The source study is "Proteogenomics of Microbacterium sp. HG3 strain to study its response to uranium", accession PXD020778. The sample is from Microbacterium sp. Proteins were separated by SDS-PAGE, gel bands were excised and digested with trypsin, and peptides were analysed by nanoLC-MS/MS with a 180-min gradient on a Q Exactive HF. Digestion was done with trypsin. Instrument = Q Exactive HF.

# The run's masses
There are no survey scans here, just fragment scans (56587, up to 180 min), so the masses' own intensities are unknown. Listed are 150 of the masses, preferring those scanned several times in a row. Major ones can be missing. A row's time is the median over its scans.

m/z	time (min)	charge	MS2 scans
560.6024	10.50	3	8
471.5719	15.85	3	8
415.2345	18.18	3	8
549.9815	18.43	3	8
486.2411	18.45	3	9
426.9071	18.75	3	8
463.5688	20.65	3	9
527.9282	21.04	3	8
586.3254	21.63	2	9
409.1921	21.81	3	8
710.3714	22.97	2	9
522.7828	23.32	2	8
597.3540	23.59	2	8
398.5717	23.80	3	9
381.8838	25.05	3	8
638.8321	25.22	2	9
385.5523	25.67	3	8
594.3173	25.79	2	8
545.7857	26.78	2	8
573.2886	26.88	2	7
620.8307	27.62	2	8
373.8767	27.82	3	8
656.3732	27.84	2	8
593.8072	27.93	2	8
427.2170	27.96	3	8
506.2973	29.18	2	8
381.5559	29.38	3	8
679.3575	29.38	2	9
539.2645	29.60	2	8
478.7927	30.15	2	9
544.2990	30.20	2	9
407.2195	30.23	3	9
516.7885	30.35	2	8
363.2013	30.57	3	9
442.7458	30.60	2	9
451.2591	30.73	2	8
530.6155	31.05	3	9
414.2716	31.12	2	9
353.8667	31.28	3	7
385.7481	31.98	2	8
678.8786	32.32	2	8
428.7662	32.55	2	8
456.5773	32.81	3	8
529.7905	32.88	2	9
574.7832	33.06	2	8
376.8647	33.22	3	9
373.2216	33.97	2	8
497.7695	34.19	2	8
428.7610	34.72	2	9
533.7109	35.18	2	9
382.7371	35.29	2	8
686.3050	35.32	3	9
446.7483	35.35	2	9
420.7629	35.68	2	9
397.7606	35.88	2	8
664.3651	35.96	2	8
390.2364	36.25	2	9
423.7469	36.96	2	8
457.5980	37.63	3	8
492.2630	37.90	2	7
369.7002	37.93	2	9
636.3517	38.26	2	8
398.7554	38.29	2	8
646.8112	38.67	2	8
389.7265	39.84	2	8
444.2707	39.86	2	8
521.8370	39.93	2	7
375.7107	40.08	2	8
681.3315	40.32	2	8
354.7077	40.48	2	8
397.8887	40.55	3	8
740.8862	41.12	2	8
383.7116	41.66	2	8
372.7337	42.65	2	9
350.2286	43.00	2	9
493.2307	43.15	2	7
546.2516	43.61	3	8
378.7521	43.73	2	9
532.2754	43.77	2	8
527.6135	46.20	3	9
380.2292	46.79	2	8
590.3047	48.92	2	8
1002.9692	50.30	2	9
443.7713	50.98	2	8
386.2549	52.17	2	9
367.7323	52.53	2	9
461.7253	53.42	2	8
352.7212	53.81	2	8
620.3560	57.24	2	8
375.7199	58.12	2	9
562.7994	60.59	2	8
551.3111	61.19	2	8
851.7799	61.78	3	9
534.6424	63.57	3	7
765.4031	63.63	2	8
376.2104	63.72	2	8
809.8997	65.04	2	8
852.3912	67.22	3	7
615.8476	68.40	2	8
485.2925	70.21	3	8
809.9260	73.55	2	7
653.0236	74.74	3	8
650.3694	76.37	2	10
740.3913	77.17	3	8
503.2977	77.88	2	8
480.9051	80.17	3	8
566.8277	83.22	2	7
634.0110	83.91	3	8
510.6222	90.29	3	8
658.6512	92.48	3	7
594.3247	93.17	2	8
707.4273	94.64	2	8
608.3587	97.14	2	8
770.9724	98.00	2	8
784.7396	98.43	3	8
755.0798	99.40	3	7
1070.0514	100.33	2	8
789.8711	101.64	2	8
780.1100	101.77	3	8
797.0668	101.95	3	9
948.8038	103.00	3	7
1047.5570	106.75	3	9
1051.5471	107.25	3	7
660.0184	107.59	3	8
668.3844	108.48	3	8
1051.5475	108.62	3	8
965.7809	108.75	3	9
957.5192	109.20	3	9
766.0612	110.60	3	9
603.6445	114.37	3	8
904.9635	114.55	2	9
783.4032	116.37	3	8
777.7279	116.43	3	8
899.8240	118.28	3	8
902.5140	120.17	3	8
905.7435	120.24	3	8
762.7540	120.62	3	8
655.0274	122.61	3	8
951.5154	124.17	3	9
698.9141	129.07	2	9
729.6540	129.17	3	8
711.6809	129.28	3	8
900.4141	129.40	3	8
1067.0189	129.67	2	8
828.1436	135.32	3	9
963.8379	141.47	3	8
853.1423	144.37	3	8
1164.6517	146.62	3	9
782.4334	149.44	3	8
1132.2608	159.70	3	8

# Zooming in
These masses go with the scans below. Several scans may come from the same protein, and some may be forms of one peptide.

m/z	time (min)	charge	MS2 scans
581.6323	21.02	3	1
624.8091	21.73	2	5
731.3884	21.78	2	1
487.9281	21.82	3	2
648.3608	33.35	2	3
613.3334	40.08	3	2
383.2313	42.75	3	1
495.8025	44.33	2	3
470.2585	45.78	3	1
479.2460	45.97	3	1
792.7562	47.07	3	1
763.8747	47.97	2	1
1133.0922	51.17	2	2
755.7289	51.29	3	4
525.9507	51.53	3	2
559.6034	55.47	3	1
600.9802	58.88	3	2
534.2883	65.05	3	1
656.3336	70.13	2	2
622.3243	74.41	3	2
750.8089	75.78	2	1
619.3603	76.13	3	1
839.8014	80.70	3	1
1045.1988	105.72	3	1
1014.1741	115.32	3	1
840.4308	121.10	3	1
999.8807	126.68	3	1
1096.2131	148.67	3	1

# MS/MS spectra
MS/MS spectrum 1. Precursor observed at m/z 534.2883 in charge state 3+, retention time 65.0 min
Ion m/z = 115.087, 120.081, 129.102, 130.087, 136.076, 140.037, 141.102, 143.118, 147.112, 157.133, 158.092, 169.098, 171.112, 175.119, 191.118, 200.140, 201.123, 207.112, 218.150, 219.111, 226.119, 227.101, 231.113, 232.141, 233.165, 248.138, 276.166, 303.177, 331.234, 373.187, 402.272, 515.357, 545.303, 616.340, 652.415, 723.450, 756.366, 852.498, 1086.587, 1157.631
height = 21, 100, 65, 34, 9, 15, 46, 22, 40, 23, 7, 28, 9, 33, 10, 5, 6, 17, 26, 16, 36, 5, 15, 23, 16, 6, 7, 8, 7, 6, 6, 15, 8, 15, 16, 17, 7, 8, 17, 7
Peak annotations:
120.081  immonium F
129.102  y1-18
130.087  y1-17
141.102  a2
147.112  y1
169.098  b2
191.118  int FA-28
200.140  y2-18
201.123  y2-17
218.150  y2
219.111  int FA
226.119  int PQ
331.234  y3
373.187  int PQF
402.272  y4
515.357  y5
652.415  y6
723.450  y7
852.498  y8
1086.587  y10
1157.631  y11
Candidate: APQFASFEAHIALAK
ID confidence: 0.99

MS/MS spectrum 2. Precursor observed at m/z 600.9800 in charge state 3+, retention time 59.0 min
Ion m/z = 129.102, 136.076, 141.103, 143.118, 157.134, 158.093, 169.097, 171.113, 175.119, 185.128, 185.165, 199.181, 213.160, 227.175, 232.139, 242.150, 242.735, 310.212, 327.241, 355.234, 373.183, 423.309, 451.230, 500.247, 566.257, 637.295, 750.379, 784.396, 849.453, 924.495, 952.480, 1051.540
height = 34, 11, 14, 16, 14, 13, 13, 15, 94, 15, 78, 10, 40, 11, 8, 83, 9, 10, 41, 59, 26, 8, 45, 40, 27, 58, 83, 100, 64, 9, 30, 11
Peak annotations:
141.103  int PA-28
143.118  int AV-28
157.134  int LA-28
158.093  y1-17
169.097  int PA
171.113  int AV
175.119  y1
185.128  int LA
185.165  a2
213.160  b2
355.234  int AVLA
451.230  y3
566.257  y4
637.295  y5
750.379  y6
784.396  b7
849.453  y7
924.495  a9
952.480  b9
Candidate: VLDREGNPAVLADFER
ID confidence: 0.99

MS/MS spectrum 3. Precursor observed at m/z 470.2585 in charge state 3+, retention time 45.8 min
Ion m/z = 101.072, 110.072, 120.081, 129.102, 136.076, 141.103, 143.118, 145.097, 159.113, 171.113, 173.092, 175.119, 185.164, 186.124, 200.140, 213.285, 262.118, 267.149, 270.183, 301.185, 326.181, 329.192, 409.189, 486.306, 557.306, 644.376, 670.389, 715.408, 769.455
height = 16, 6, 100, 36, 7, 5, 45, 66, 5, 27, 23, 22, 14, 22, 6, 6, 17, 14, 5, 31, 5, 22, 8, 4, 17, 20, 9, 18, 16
Peak annotations:
120.081  immonium F
129.102  y1-18
145.097  a2
173.092  b2
186.124  y2-18
262.118  int FN
301.185  y3
409.189  int FFN
486.306  y5
644.376  y7
715.408  y8
Candidate: TAFFNIAGTGKPGK
ID confidence: 0.90

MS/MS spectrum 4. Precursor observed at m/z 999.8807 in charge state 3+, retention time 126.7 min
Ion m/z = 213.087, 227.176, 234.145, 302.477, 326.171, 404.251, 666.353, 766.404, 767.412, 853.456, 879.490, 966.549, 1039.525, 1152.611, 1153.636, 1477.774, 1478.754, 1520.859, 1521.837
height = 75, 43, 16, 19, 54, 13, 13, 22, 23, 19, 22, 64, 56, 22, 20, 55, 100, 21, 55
Peak annotations:
213.087  int PD
227.176  b2
234.145  y2
326.171  int PDL
404.251  y4
766.404  y7
853.456  b8
879.490  y8
966.549  b9
1039.525  y9
1152.611  y10
1477.774  y13
1520.859  b15
Candidate: ILFDGAVHIPTATLAPDLLC[Carbamidomethyl]LTFNGLSK
ID confidence: 0.90

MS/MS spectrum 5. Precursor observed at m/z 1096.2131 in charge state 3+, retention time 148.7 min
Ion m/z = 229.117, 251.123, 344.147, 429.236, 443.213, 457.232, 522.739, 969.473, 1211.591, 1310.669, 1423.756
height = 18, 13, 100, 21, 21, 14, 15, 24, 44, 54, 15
Peak annotations:
229.117  b2
344.147  b3
429.236  a4
443.213  int DDIV
457.232  b4
969.473  y8
1211.591  y10
1310.669  y11
1423.756  y12
Candidate: LDDIVMFSALSEDDLAQIVELSVDQLHDR
ID confidence: 0.90

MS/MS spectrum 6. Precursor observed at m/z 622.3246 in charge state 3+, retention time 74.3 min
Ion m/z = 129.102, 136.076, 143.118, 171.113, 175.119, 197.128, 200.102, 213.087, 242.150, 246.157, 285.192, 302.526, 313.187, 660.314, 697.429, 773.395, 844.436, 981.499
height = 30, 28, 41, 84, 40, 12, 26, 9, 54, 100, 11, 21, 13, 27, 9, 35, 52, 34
Peak annotations:
143.118  a2
171.113  b2
175.119  y1
200.102  int GAA
213.087  int PD
242.150  b3
246.157  y2
285.192  a4
313.187  b4
660.314  y6
773.395  y7
844.436  y8
981.499  y9
Candidate: LGAAVTEELHALAMPDAR
ID confidence: 0.99

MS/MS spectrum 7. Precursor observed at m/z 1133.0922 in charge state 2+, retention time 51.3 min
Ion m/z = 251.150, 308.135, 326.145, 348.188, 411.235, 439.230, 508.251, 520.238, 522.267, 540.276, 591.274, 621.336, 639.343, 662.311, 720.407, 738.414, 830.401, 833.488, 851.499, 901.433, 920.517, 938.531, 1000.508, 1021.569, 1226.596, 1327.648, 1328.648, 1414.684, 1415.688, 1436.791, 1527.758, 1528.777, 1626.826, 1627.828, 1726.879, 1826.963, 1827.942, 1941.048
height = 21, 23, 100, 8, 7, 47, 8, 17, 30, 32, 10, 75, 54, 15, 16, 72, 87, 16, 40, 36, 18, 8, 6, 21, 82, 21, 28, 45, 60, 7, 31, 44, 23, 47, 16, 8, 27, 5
Peak annotations:
251.150  int HI
308.135  b3-18
326.145  b3
348.188  y3
411.235  a4
439.230  b4
520.238  y5
522.267  b5-18
540.276  b5
591.274  y6
621.336  b6-18
639.343  b6
662.311  y7
720.407  b7-18
738.414  b7
830.401  y9
833.488  b8-18
851.499  b8
901.433  y10
920.517  b9-18
938.531  b9
1000.508  y11
1021.569  b10-18
1226.596  y13
1327.648  y14
1328.648  y14 isotope
1414.684  y15
1415.688  y15 isotope
1527.758  y16
1626.826  y17
1826.963  y19
Candidate: TSHITVVLSTPEVAPAAAGDSNK
ID confidence: 0.99

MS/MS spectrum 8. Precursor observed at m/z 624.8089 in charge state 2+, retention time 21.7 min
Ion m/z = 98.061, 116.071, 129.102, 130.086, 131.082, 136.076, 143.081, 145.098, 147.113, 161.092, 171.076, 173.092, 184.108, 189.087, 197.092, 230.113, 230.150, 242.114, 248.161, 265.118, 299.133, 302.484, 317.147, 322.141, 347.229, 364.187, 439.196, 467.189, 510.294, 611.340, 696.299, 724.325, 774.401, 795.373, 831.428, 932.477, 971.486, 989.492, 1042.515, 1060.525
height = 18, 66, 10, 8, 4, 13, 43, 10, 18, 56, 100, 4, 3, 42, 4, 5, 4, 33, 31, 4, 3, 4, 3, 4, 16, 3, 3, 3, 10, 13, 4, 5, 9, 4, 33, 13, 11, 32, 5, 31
Peak annotations:
129.102  y1-18
130.086  y1-17
136.076  immonium Y
145.098  int TA-28
147.113  y1
161.092  a2
171.076  b2-18
173.092  int TA
189.087  b2
230.113  int TAG
230.150  y2-18
242.114  b3-18
248.161  y2
265.118  int YT
299.133  b4-18
317.147  b4
322.141  int TGY
347.229  y3
364.187  int TYV
510.294  y4
611.340  y5
774.401  y6
831.428  y7
932.477  y8
971.486  y9-18
989.492  y9
1042.515  y10-18
1060.525  y10
Candidate: STAGTGYTYVTK
ID confidence: 0.99

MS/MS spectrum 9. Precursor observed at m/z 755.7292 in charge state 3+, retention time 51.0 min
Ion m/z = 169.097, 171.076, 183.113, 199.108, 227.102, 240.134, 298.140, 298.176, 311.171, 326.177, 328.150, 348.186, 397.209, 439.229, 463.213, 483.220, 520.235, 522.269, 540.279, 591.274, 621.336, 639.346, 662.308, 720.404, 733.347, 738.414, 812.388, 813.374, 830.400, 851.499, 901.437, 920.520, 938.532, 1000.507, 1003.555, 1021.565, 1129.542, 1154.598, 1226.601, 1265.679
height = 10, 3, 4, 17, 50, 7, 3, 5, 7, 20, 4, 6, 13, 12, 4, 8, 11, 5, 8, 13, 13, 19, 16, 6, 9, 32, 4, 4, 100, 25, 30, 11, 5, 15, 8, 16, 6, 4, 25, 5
Same neutral mass as scan 7, at another charge and at about the same time. Recurring here: scan 7's y3, y5, y6, y7, y9, y10, y11 and y13.
Peak annotations:
169.097  int AP
171.076  b2-18
199.108  int TP
227.102  int PE
240.134  int APA
311.171  b6-18(2+)
328.150  int TPE
348.186  y3
397.209  int PEVA
439.229  b4
463.213  y4
483.220  int PAAAGD
520.235  y5
522.269  b5-18
540.279  b5
591.274  y6
621.336  b6-18
639.346  b6
662.308  y7
720.404  b7-18
733.347  y8
738.414  b7
812.388  y9-18
813.374  y9-17
830.400  y9
851.499  b8
901.437  y10
920.520  b9-18
938.532  b9
1000.507  y11
1021.565  b10-18
1129.542  y12
1226.601  y13
1265.679  b12
Candidate: TSHITVVLSTPEVAPAAAGDSNK
ID confidence: 0.99

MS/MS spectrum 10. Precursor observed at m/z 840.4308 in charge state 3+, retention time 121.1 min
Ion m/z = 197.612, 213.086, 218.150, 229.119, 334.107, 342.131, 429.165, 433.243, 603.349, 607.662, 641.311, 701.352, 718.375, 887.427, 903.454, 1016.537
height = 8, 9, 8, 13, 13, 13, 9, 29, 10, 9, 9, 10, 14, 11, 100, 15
Peak annotations:
213.086  int PD
218.150  y2
229.119  int EV
334.107  int DAM[Oxidation]
342.131  int PDE
429.165  int SPDE
433.243  y4
603.349  y6
701.352  y7-17
718.375  y7
903.454  y9
1016.537  y10
Candidate: AVSPDEVLFVIDAM[Oxidation]IGQDAVNTAK
ID confidence: 0.90

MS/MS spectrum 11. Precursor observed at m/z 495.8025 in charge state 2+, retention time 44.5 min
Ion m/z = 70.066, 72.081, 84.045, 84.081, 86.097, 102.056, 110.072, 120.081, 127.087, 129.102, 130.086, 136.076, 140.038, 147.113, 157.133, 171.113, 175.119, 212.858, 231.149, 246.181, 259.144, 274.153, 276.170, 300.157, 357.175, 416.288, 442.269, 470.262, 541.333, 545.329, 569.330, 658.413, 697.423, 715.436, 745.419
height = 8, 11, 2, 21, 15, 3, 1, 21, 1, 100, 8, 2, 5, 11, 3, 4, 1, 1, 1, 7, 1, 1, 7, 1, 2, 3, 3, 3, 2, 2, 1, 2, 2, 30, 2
Peak annotations:
72.081  immonium V
84.045  immonium E-18
84.081  immonium K-17
86.097  immonium L/I
102.056  immonium E
120.081  immonium F
129.102  y1-18
130.086  y1-17
147.113  y1
171.113  int GL
246.181  y2
259.144  b2-17
276.170  b2
300.157  int GLE
357.175  int GLEG
416.288  y4
545.329  y5
658.413  y6
697.423  y7-18
715.436  y7
745.419  b7
Candidate: FKGLEGLVK
ID confidence: 0.99

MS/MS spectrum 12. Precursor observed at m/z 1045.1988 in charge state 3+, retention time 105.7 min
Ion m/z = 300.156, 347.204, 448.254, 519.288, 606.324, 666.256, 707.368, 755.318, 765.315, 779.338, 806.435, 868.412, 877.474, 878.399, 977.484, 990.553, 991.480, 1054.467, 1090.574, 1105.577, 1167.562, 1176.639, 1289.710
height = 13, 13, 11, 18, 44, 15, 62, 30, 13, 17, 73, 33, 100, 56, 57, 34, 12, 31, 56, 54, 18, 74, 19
Peak annotations:
300.156  int LAD
347.204  y3
448.254  y4
519.288  y5
606.324  y6
707.368  y7
806.435  y8
877.474  y9
878.399  b8
977.484  b9
990.553  y10
1090.574  b10
1105.577  y11
1176.639  y12
1289.710  y13
Candidate: VLVYGDC[Carbamidomethyl]AVIPDPTSEQLADIAVTSATTAR
ID confidence: 0.90

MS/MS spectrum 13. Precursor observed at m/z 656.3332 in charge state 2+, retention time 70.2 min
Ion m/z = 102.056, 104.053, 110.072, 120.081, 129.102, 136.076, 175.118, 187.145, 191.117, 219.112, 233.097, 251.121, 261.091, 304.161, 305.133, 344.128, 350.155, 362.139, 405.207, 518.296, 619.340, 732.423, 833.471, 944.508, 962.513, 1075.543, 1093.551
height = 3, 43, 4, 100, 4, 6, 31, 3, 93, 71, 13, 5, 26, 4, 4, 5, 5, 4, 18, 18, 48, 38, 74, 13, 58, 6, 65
Peak annotations:
102.056  immonium E
104.053  immonium M
120.081  immonium F
175.118  y1
191.117  a2
219.112  b2
233.097  int ME-28
261.091  int ME
304.161  y2
344.128  int MET-18
350.155  b3
362.139  int MET
405.207  y3
518.296  y4
619.340  y5
732.423  y6
833.471  y7
944.508  y8-18
962.513  y8
1075.543  y9-18
1093.551  y9
Candidate: AFMETLTLTER
ID confidence: 0.99

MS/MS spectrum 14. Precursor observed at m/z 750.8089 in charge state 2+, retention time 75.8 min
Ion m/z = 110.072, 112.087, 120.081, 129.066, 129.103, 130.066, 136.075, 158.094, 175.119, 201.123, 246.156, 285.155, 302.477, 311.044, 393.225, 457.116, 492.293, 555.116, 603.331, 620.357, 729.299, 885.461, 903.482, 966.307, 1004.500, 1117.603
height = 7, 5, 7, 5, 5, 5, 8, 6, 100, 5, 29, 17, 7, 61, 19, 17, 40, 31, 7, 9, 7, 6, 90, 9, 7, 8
Peak annotations:
112.087  immonium R-17
120.081  immonium F
158.094  y1-17
175.119  y1
246.156  y2
393.225  y3
Candidate: [Acetyl]-M[Oxidation]TENEDAQMFAR
ID confidence: 0.20
Could also be: [Acetyl]-MTENEDAQM[Oxidation]FAR 0.15

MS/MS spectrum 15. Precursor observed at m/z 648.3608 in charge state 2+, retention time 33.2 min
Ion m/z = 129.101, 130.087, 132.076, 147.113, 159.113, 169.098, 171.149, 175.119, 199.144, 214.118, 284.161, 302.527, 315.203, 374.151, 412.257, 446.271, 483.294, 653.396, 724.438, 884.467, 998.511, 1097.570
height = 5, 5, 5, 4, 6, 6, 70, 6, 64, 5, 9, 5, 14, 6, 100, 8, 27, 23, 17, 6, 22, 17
Peak annotations:
129.101  y1-18
130.087  y1-17
147.113  y1
169.098  int AP
171.149  a2
199.144  b2
214.118  int VN
315.203  y3
374.151  int VNC[Carbamidomethyl]
412.257  b4
483.294  y5
653.396  y7
724.438  y8
884.467  b9
998.511  y10
1097.570  y11
Candidate: VVVNC[Carbamidomethyl]AGIAPPAK
ID confidence: 0.99

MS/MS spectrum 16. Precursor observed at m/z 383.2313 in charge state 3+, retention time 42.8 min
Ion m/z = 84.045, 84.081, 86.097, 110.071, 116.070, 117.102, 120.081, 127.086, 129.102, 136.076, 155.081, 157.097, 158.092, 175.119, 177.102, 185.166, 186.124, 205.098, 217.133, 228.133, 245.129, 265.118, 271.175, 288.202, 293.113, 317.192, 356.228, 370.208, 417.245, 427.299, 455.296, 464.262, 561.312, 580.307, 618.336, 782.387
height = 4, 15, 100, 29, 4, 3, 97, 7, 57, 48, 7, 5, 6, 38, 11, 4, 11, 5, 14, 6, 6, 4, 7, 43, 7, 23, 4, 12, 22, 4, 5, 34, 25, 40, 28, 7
Peak annotations:
84.045  immonium E-18
84.081  immonium K-17
86.097  immonium L/I
136.076  immonium Y
158.092  y1-17
175.119  y1
265.118  int YE-28
271.175  y2-17
288.202  y2
293.113  int YE
356.228  b3
417.245  y3
427.299  a4
455.296  b4
580.307  y4
Candidate: LKNVLYEIR
ID confidence: 0.98
Looks chimeric with: FGPFAAR (2+), giving b2 205.098, y3 317.192, y4 464.262, y5 561.312, y6 618.336

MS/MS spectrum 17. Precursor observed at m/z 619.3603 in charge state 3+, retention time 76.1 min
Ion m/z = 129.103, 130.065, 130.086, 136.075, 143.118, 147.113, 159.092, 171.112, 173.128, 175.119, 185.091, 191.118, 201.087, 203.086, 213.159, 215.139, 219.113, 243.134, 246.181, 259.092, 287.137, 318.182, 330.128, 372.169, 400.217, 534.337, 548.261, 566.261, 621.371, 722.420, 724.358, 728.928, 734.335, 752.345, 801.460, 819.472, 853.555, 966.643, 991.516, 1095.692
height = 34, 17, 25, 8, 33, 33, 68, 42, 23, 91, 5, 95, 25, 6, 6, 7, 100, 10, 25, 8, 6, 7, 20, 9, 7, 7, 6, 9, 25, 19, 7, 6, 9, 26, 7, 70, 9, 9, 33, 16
Peak annotations:
129.103  y1-18
130.086  y1-17
147.113  y1
191.118  a2
219.113  b2
246.181  y2
318.182  b3
330.128  int AEE
853.555  y7
966.643  y8
1095.692  y9
Candidate: FAVAEEIELQRPLLVK with an M+1 precursor
ID confidence: 0.90

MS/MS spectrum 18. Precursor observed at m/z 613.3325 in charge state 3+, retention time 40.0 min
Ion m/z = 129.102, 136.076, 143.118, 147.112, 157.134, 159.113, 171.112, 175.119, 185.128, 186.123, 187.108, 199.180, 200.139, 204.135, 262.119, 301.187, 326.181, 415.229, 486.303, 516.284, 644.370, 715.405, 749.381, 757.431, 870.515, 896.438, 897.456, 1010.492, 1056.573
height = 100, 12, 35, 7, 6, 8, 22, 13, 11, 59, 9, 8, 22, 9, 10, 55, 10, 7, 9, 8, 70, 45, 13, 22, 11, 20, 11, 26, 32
Relative to scan 3, the neutral mass is about 429.22 Da heavier. Shared peaks include that scan's y3, y5, y7 and y8.
Peak annotations:
129.102  y1-18
147.112  y1
157.134  int IA-28
159.113  a2
185.128  int IA
186.123  y2-18
187.108  b2
204.135  y2
262.119  int FN
301.187  y3
486.303  y5
644.370  y7
715.405  y8
749.381  b7
896.438  b8
1010.492  b9
Candidate: VSDKTAFFNIAGTGKPGK
ID confidence: 0.99
Looks chimeric with: AVGELIQNQVR (2+), giving b2 171.112, y1 175.119, y4 516.284, y6 757.431, y7 870.515, y9 1056.573

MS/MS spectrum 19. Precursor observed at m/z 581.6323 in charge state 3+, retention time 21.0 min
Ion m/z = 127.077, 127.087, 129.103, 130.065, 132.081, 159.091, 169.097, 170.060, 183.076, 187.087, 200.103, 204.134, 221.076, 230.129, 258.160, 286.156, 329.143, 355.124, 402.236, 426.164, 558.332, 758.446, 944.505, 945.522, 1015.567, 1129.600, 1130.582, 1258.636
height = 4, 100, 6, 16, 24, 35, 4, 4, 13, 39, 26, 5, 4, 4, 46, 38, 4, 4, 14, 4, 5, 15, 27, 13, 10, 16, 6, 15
Peak annotations:
129.103  y1-18
159.091  immonium W
200.103  int AQ
204.134  y2
258.160  a2
286.156  b2
329.143  int AQE
402.236  y4
558.332  y5
758.446  y7
944.505  y9
1015.567  y10
1129.600  y11
1258.636  y12
Candidate: VWAQENAGETVRPTGK
ID confidence: 0.99

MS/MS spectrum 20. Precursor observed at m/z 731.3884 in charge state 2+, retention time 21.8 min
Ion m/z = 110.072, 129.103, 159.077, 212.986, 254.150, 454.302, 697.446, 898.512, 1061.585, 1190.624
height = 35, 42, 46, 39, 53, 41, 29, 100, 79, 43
Peak annotations:
129.103  y1-18
159.077  b2
254.150  b3-18
454.302  y4
697.446  y6
898.512  y8
1061.585  y9
1190.624  y10
Candidate: GTLEYNSSRPPIK
ID confidence: 0.99

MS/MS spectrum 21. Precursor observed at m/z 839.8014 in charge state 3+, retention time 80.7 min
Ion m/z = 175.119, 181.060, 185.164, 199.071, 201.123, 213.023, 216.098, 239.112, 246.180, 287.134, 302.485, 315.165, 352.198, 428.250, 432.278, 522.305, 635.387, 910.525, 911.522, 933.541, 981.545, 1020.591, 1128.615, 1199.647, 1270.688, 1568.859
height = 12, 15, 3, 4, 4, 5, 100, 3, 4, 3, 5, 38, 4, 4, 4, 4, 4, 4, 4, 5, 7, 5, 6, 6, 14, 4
Peak annotations:
199.071  b2-17
201.123  int VT
216.098  b2
239.112  int TH
246.180  y2
315.165  b3
352.198  int THL
428.250  b4
432.278  y4
981.545  y9
1020.591  b10
1128.615  y10
1199.647  y11
1270.688  y12
1568.859  y15
Candidate: SQVIAVTHLAQVAAFANNHLSVVK
ID confidence: 0.99

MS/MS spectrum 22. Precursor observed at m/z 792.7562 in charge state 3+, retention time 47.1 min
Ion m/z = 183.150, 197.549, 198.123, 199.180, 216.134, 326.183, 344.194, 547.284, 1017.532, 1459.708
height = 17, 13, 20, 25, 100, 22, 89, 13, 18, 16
Peak annotations:
198.123  b2-18
216.134  b2
326.183  b3-18
344.194  b3
547.284  y5
Candidate: SKQPPIIAELGRPETPDETAAR
ID confidence: 0.60

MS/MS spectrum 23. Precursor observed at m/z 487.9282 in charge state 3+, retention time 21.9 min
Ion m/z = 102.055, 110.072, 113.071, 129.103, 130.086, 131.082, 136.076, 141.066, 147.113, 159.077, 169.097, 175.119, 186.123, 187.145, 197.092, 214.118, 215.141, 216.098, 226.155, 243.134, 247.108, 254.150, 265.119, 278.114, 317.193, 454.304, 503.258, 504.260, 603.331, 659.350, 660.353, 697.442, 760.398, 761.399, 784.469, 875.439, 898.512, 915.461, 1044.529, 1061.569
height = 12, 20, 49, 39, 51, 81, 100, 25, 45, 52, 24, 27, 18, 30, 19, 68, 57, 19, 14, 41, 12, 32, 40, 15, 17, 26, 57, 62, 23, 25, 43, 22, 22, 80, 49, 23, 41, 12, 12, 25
Same neutral mass as scan 20, in a different charge state and at about the same time. Shared peaks include that scan's b2, y4, y6, y8 and y9.
Peak annotations:
102.055  immonium E
129.103  y1-18
130.086  y1-17
131.082  a2
136.076  immonium Y
141.066  b2-18
147.113  y1
159.077  b2
254.150  b3-18
454.304  y4
697.442  y6
784.469  y7
898.512  y8
1061.569  y9
Candidate: GTLEYNSSRPPIK
ID confidence: 0.99

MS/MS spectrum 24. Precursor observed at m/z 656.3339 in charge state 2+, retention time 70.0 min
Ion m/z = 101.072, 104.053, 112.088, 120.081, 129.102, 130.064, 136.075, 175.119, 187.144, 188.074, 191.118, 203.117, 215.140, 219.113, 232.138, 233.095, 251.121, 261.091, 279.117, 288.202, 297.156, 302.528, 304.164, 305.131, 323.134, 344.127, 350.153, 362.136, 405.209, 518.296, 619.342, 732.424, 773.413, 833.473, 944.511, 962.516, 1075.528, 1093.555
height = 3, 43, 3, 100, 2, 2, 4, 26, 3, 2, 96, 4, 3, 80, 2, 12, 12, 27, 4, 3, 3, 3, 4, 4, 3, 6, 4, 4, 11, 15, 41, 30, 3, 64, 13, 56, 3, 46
Same precursor as scan 13 and at about the same time. The peaks in common include that scan's y2, y3, y4, y5, y6, y7, y8 and y9.
Peak annotations:
104.053  immonium M
112.088  immonium R-17
120.081  immonium F
175.119  y1
187.144  int TL-28
191.118  a2
215.140  int TL
219.113  b2
233.095  int ME-28
251.121  int FM-28
261.091  int ME
279.117  int FM
304.164  y2
344.127  int MET-18
350.153  b3
362.136  int MET
405.209  y3
518.296  y4
619.342  y5
732.424  y6
833.473  y7
944.511  y8-18
962.516  y8
1093.555  y9
Candidate: AFMETLTLTER
ID confidence: 0.99

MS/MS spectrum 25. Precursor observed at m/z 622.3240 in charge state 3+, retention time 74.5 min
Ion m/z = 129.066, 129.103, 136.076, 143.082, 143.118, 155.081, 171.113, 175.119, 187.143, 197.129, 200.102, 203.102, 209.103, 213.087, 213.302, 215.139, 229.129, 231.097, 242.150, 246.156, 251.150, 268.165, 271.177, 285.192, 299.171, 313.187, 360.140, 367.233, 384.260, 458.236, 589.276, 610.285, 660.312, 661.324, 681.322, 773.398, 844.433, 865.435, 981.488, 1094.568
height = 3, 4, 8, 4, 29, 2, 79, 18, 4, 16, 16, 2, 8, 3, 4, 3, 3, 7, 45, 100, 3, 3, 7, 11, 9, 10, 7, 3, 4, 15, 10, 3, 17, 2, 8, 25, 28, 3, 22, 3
Same precursor as scan 6 and at about the same time. Recurring here: scan 6's b3, b4, y1, y2, y6, y7, y8 and y9.
Peak annotations:
129.066  int GA
143.082  int AA
143.118  a2
171.113  b2
175.119  y1
200.102  int GAA
203.102  int TE-28
209.103  int HA
213.087  int PD
229.129  y2-17
231.097  int TE
242.150  b3
246.156  y2
251.150  int LH
285.192  a4
299.171  int GAAV
313.187  b4
360.140  int TEE
458.236  y4
589.276  y5
660.312  y6
773.398  y7
844.433  y8
981.488  y9
1094.568  y10
Candidate: LGAAVTEELHALAMPDAR
ID confidence: 0.99

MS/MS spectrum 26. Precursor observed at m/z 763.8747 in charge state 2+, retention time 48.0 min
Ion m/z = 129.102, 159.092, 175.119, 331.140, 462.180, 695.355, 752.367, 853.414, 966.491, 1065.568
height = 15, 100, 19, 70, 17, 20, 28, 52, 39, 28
Peak annotations:
129.102  y1-18
159.092  immonium W
331.140  b3
462.180  b4
752.367  y7
853.414  y8
966.491  y9
1065.568  y10
Candidate: SGWMVITGPQDHAK
ID confidence: 0.90

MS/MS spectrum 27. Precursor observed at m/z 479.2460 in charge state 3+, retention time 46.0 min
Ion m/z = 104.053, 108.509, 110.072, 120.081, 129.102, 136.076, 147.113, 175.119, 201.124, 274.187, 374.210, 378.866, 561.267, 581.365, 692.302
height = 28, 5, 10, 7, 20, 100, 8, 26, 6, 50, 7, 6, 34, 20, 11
Peak annotations:
104.053  immonium M
136.076  immonium Y
175.119  y1
274.187  y2
374.210  int PLY
561.267  y5
581.365  b5
692.302  y6
Candidate: KLEPLYMGDDVR
ID confidence: 0.90

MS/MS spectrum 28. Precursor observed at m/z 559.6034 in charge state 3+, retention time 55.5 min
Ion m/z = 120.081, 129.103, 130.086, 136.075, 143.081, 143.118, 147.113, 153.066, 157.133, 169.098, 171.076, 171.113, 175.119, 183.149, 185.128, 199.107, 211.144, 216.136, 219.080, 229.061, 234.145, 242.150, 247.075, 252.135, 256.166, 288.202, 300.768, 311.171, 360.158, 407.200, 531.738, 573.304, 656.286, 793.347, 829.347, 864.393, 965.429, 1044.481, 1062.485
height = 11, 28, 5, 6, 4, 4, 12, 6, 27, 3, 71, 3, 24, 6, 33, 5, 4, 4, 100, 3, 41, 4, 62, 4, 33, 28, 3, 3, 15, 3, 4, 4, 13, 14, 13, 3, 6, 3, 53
Peak annotations:
129.103  y1-18
130.086  y1-17
136.075  immonium Y
143.081  int AA
147.113  y1
157.133  int LA-28
171.113  int PT-28
183.149  int LP-28
185.128  int LA
199.107  int PT
211.144  int LP
216.136  y2-18
219.080  a2
229.061  b2-18
234.145  y2
247.075  b2
256.166  int LAA
360.158  b3
656.286  y6
793.347  y7
864.393  y8
965.429  y9
1044.481  y10-18
1062.485  y10
Candidate: DMLAALPTAHGYSDSK
ID confidence: 0.99

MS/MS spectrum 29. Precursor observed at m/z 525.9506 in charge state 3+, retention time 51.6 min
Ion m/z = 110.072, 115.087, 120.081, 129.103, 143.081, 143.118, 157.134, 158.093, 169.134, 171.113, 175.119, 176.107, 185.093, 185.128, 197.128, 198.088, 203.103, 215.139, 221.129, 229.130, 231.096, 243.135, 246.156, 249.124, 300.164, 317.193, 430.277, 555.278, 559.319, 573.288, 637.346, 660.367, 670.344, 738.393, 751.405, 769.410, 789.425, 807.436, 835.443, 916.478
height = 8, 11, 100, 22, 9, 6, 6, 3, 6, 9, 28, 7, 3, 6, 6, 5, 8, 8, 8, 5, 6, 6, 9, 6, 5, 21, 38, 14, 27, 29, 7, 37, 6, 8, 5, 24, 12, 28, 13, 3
Peak annotations:
115.087  int AA-28
120.081  immonium F
143.081  int AA
157.134  int LA-28
158.093  y1-17
169.134  int PV-28
175.119  y1
185.093  int SP
185.128  int LA
197.128  int PV
203.103  int TE-28
215.139  int EL-28
221.129  int FT-28
229.130  y2-17
231.096  int TE
243.135  int EL
246.156  y2
249.124  int FT
300.164  y3-17
317.193  y3
430.277  y4
555.278  b5-18
559.319  y5
573.288  b5
660.367  y6
670.344  b6
751.405  b7-18
769.410  b7
789.425  y7-18
807.436  y7
916.478  b8
Candidate: KVEESPVFTELAAR
ID confidence: 0.99

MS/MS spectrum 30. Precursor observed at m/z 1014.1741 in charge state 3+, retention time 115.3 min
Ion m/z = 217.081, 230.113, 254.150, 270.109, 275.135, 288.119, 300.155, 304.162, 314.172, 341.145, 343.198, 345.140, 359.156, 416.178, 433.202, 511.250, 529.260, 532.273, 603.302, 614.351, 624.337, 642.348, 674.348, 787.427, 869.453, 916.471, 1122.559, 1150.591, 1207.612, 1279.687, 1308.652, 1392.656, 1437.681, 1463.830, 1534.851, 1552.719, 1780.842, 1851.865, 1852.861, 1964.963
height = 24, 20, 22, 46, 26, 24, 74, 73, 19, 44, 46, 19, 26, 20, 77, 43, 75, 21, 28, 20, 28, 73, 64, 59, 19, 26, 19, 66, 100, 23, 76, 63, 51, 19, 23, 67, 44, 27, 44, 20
Peak annotations:
217.081  int DT
230.113  int TAG
270.109  int ADT-18
288.119  int ADT
300.155  b3
304.162  y2
314.172  int ELA
343.198  int TAGL
345.140  int DTAG
359.156  int ADTA
416.178  y3-17
433.202  y3
511.250  b6-18
529.260  b6
532.273  y4
603.302  y5
614.351  a7
624.337  b7-18
642.348  b7
674.348  y6
787.427  y7
916.471  y8
1150.591  y10
1207.612  y11
1308.652  y12
1437.681  y13
1552.719  y14
1780.842  y16
1851.865  y17
1852.861  y17 isotope
1964.963  y18
Candidate: IADTAGLLSAYLADLDETGPHELAAVEER
ID confidence: 0.99

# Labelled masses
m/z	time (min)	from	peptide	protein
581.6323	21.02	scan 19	VWAQENAGETVRPTGK	-
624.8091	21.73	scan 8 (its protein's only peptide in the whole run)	STAGTGYTYVTK	rpmG (rests on one peptide)
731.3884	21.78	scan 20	GTLEYNSSRPPIK	-
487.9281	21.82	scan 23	GTLEYNSSRPPIK	-
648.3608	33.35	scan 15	VVVNC[Carbamidomethyl]AGIAPPAK	SDR family NAD(P)-dependent oxidoreductase (A0ACD4B5D3)
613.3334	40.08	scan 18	VSDKTAFFNIAGTGKPGK	pstB
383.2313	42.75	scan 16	LKNVLYEIR	Pyridoxal phosphate-dependent aminotransferase (A0ACD4B2R4)
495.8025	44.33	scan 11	FKGLEGLVK	pdhD
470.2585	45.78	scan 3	TAFFNIAGTGKPGK	pstB
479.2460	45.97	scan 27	KLEPLYMGDDVR	-
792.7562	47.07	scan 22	SKQPPIIAELGRPETPDETAAR (uncertain)	-
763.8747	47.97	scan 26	SGWMVITGPQDHAK	Pyridoxal phosphate-dependent aminotransferase (A0ACD4B2R4)
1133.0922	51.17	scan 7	TSHITVVLSTPEVAPAAAGDSNK	-
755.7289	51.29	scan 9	TSHITVVLSTPEVAPAAAGDSNK	-
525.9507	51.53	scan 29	KVEESPVFTELAAR	Putative proline/betaine transporter (A0AAJ5VD08)
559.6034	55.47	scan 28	DMLAALPTAHGYSDSK	Pyridoxal phosphate-dependent aminotransferase (A0ACD4B2R4)
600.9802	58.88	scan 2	VLDREGNPAVLADFER	SDR family NAD(P)-dependent oxidoreductase (A0ACD4B5D3)
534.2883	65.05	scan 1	APQFASFEAHIALAK	-
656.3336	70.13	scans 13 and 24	AFMETLTLTER	-
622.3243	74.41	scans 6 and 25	LGAAVTEELHALAMPDAR	recN
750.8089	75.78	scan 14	[Acetyl]-M[Oxidation]TENEDAQMFAR (only a guess)	-
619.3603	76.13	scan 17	FAVAEEIELQRPLLVK with an M+1 precursor	-
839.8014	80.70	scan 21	SQVIAVTHLAQVAAFANNHLSVVK	recN
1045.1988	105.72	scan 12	VLVYGDC[Carbamidomethyl]AVIPDPTSEQLADIAVTSATTAR	-
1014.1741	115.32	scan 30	IADTAGLLSAYLADLDETGPHELAAVEER	recN
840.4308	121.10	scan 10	AVSPDEVLFVIDAM[Oxidation]IGQDAVNTAK	-
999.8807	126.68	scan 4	ILFDGAVHIPTATLAPDLLC[Carbamidomethyl]LTFNGLSK	Pyridoxal phosphate-dependent aminotransferase (A0ACD4B2R4)
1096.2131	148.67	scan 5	LDDIVMFSALSEDDLAQIVELSVDQLHDR	-

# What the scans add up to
- Scans 2 and 15: 2 peptides of SDR family NAD(P)-dependent oxidoreductase (NMQ05_16210, A0ACD4B5D3, Microbacterium maritypicum). These scans cover residues 79-107 of its 252 residues.
- Scans 3 and 18: 2 peptides of Phosphate ABC transporter ATP-binding protein PstB (pstB, A0ACD4B3Y7, Microbacterium maritypicum). These scans cover residues 214-231 of its 259 residues.
- Scans 4, 16, 26 and 28: 4 peptides of Pyridoxal phosphate-dependent aminotransferase (NMQ05_11260, A0ACD4B2R4, Microbacterium maritypicum). These scans cover residues 13-21, 60-75, 217-244 and 253-266 of its 408 residues.
- Scans 6, 21, 25 and 30: 3 peptides of DNA repair protein RecN (recN, A0AAJ6AQU4, Microbacterium maritypicum). These scans cover residues 284-312, 382-399 and 489-512 of its 563 residues.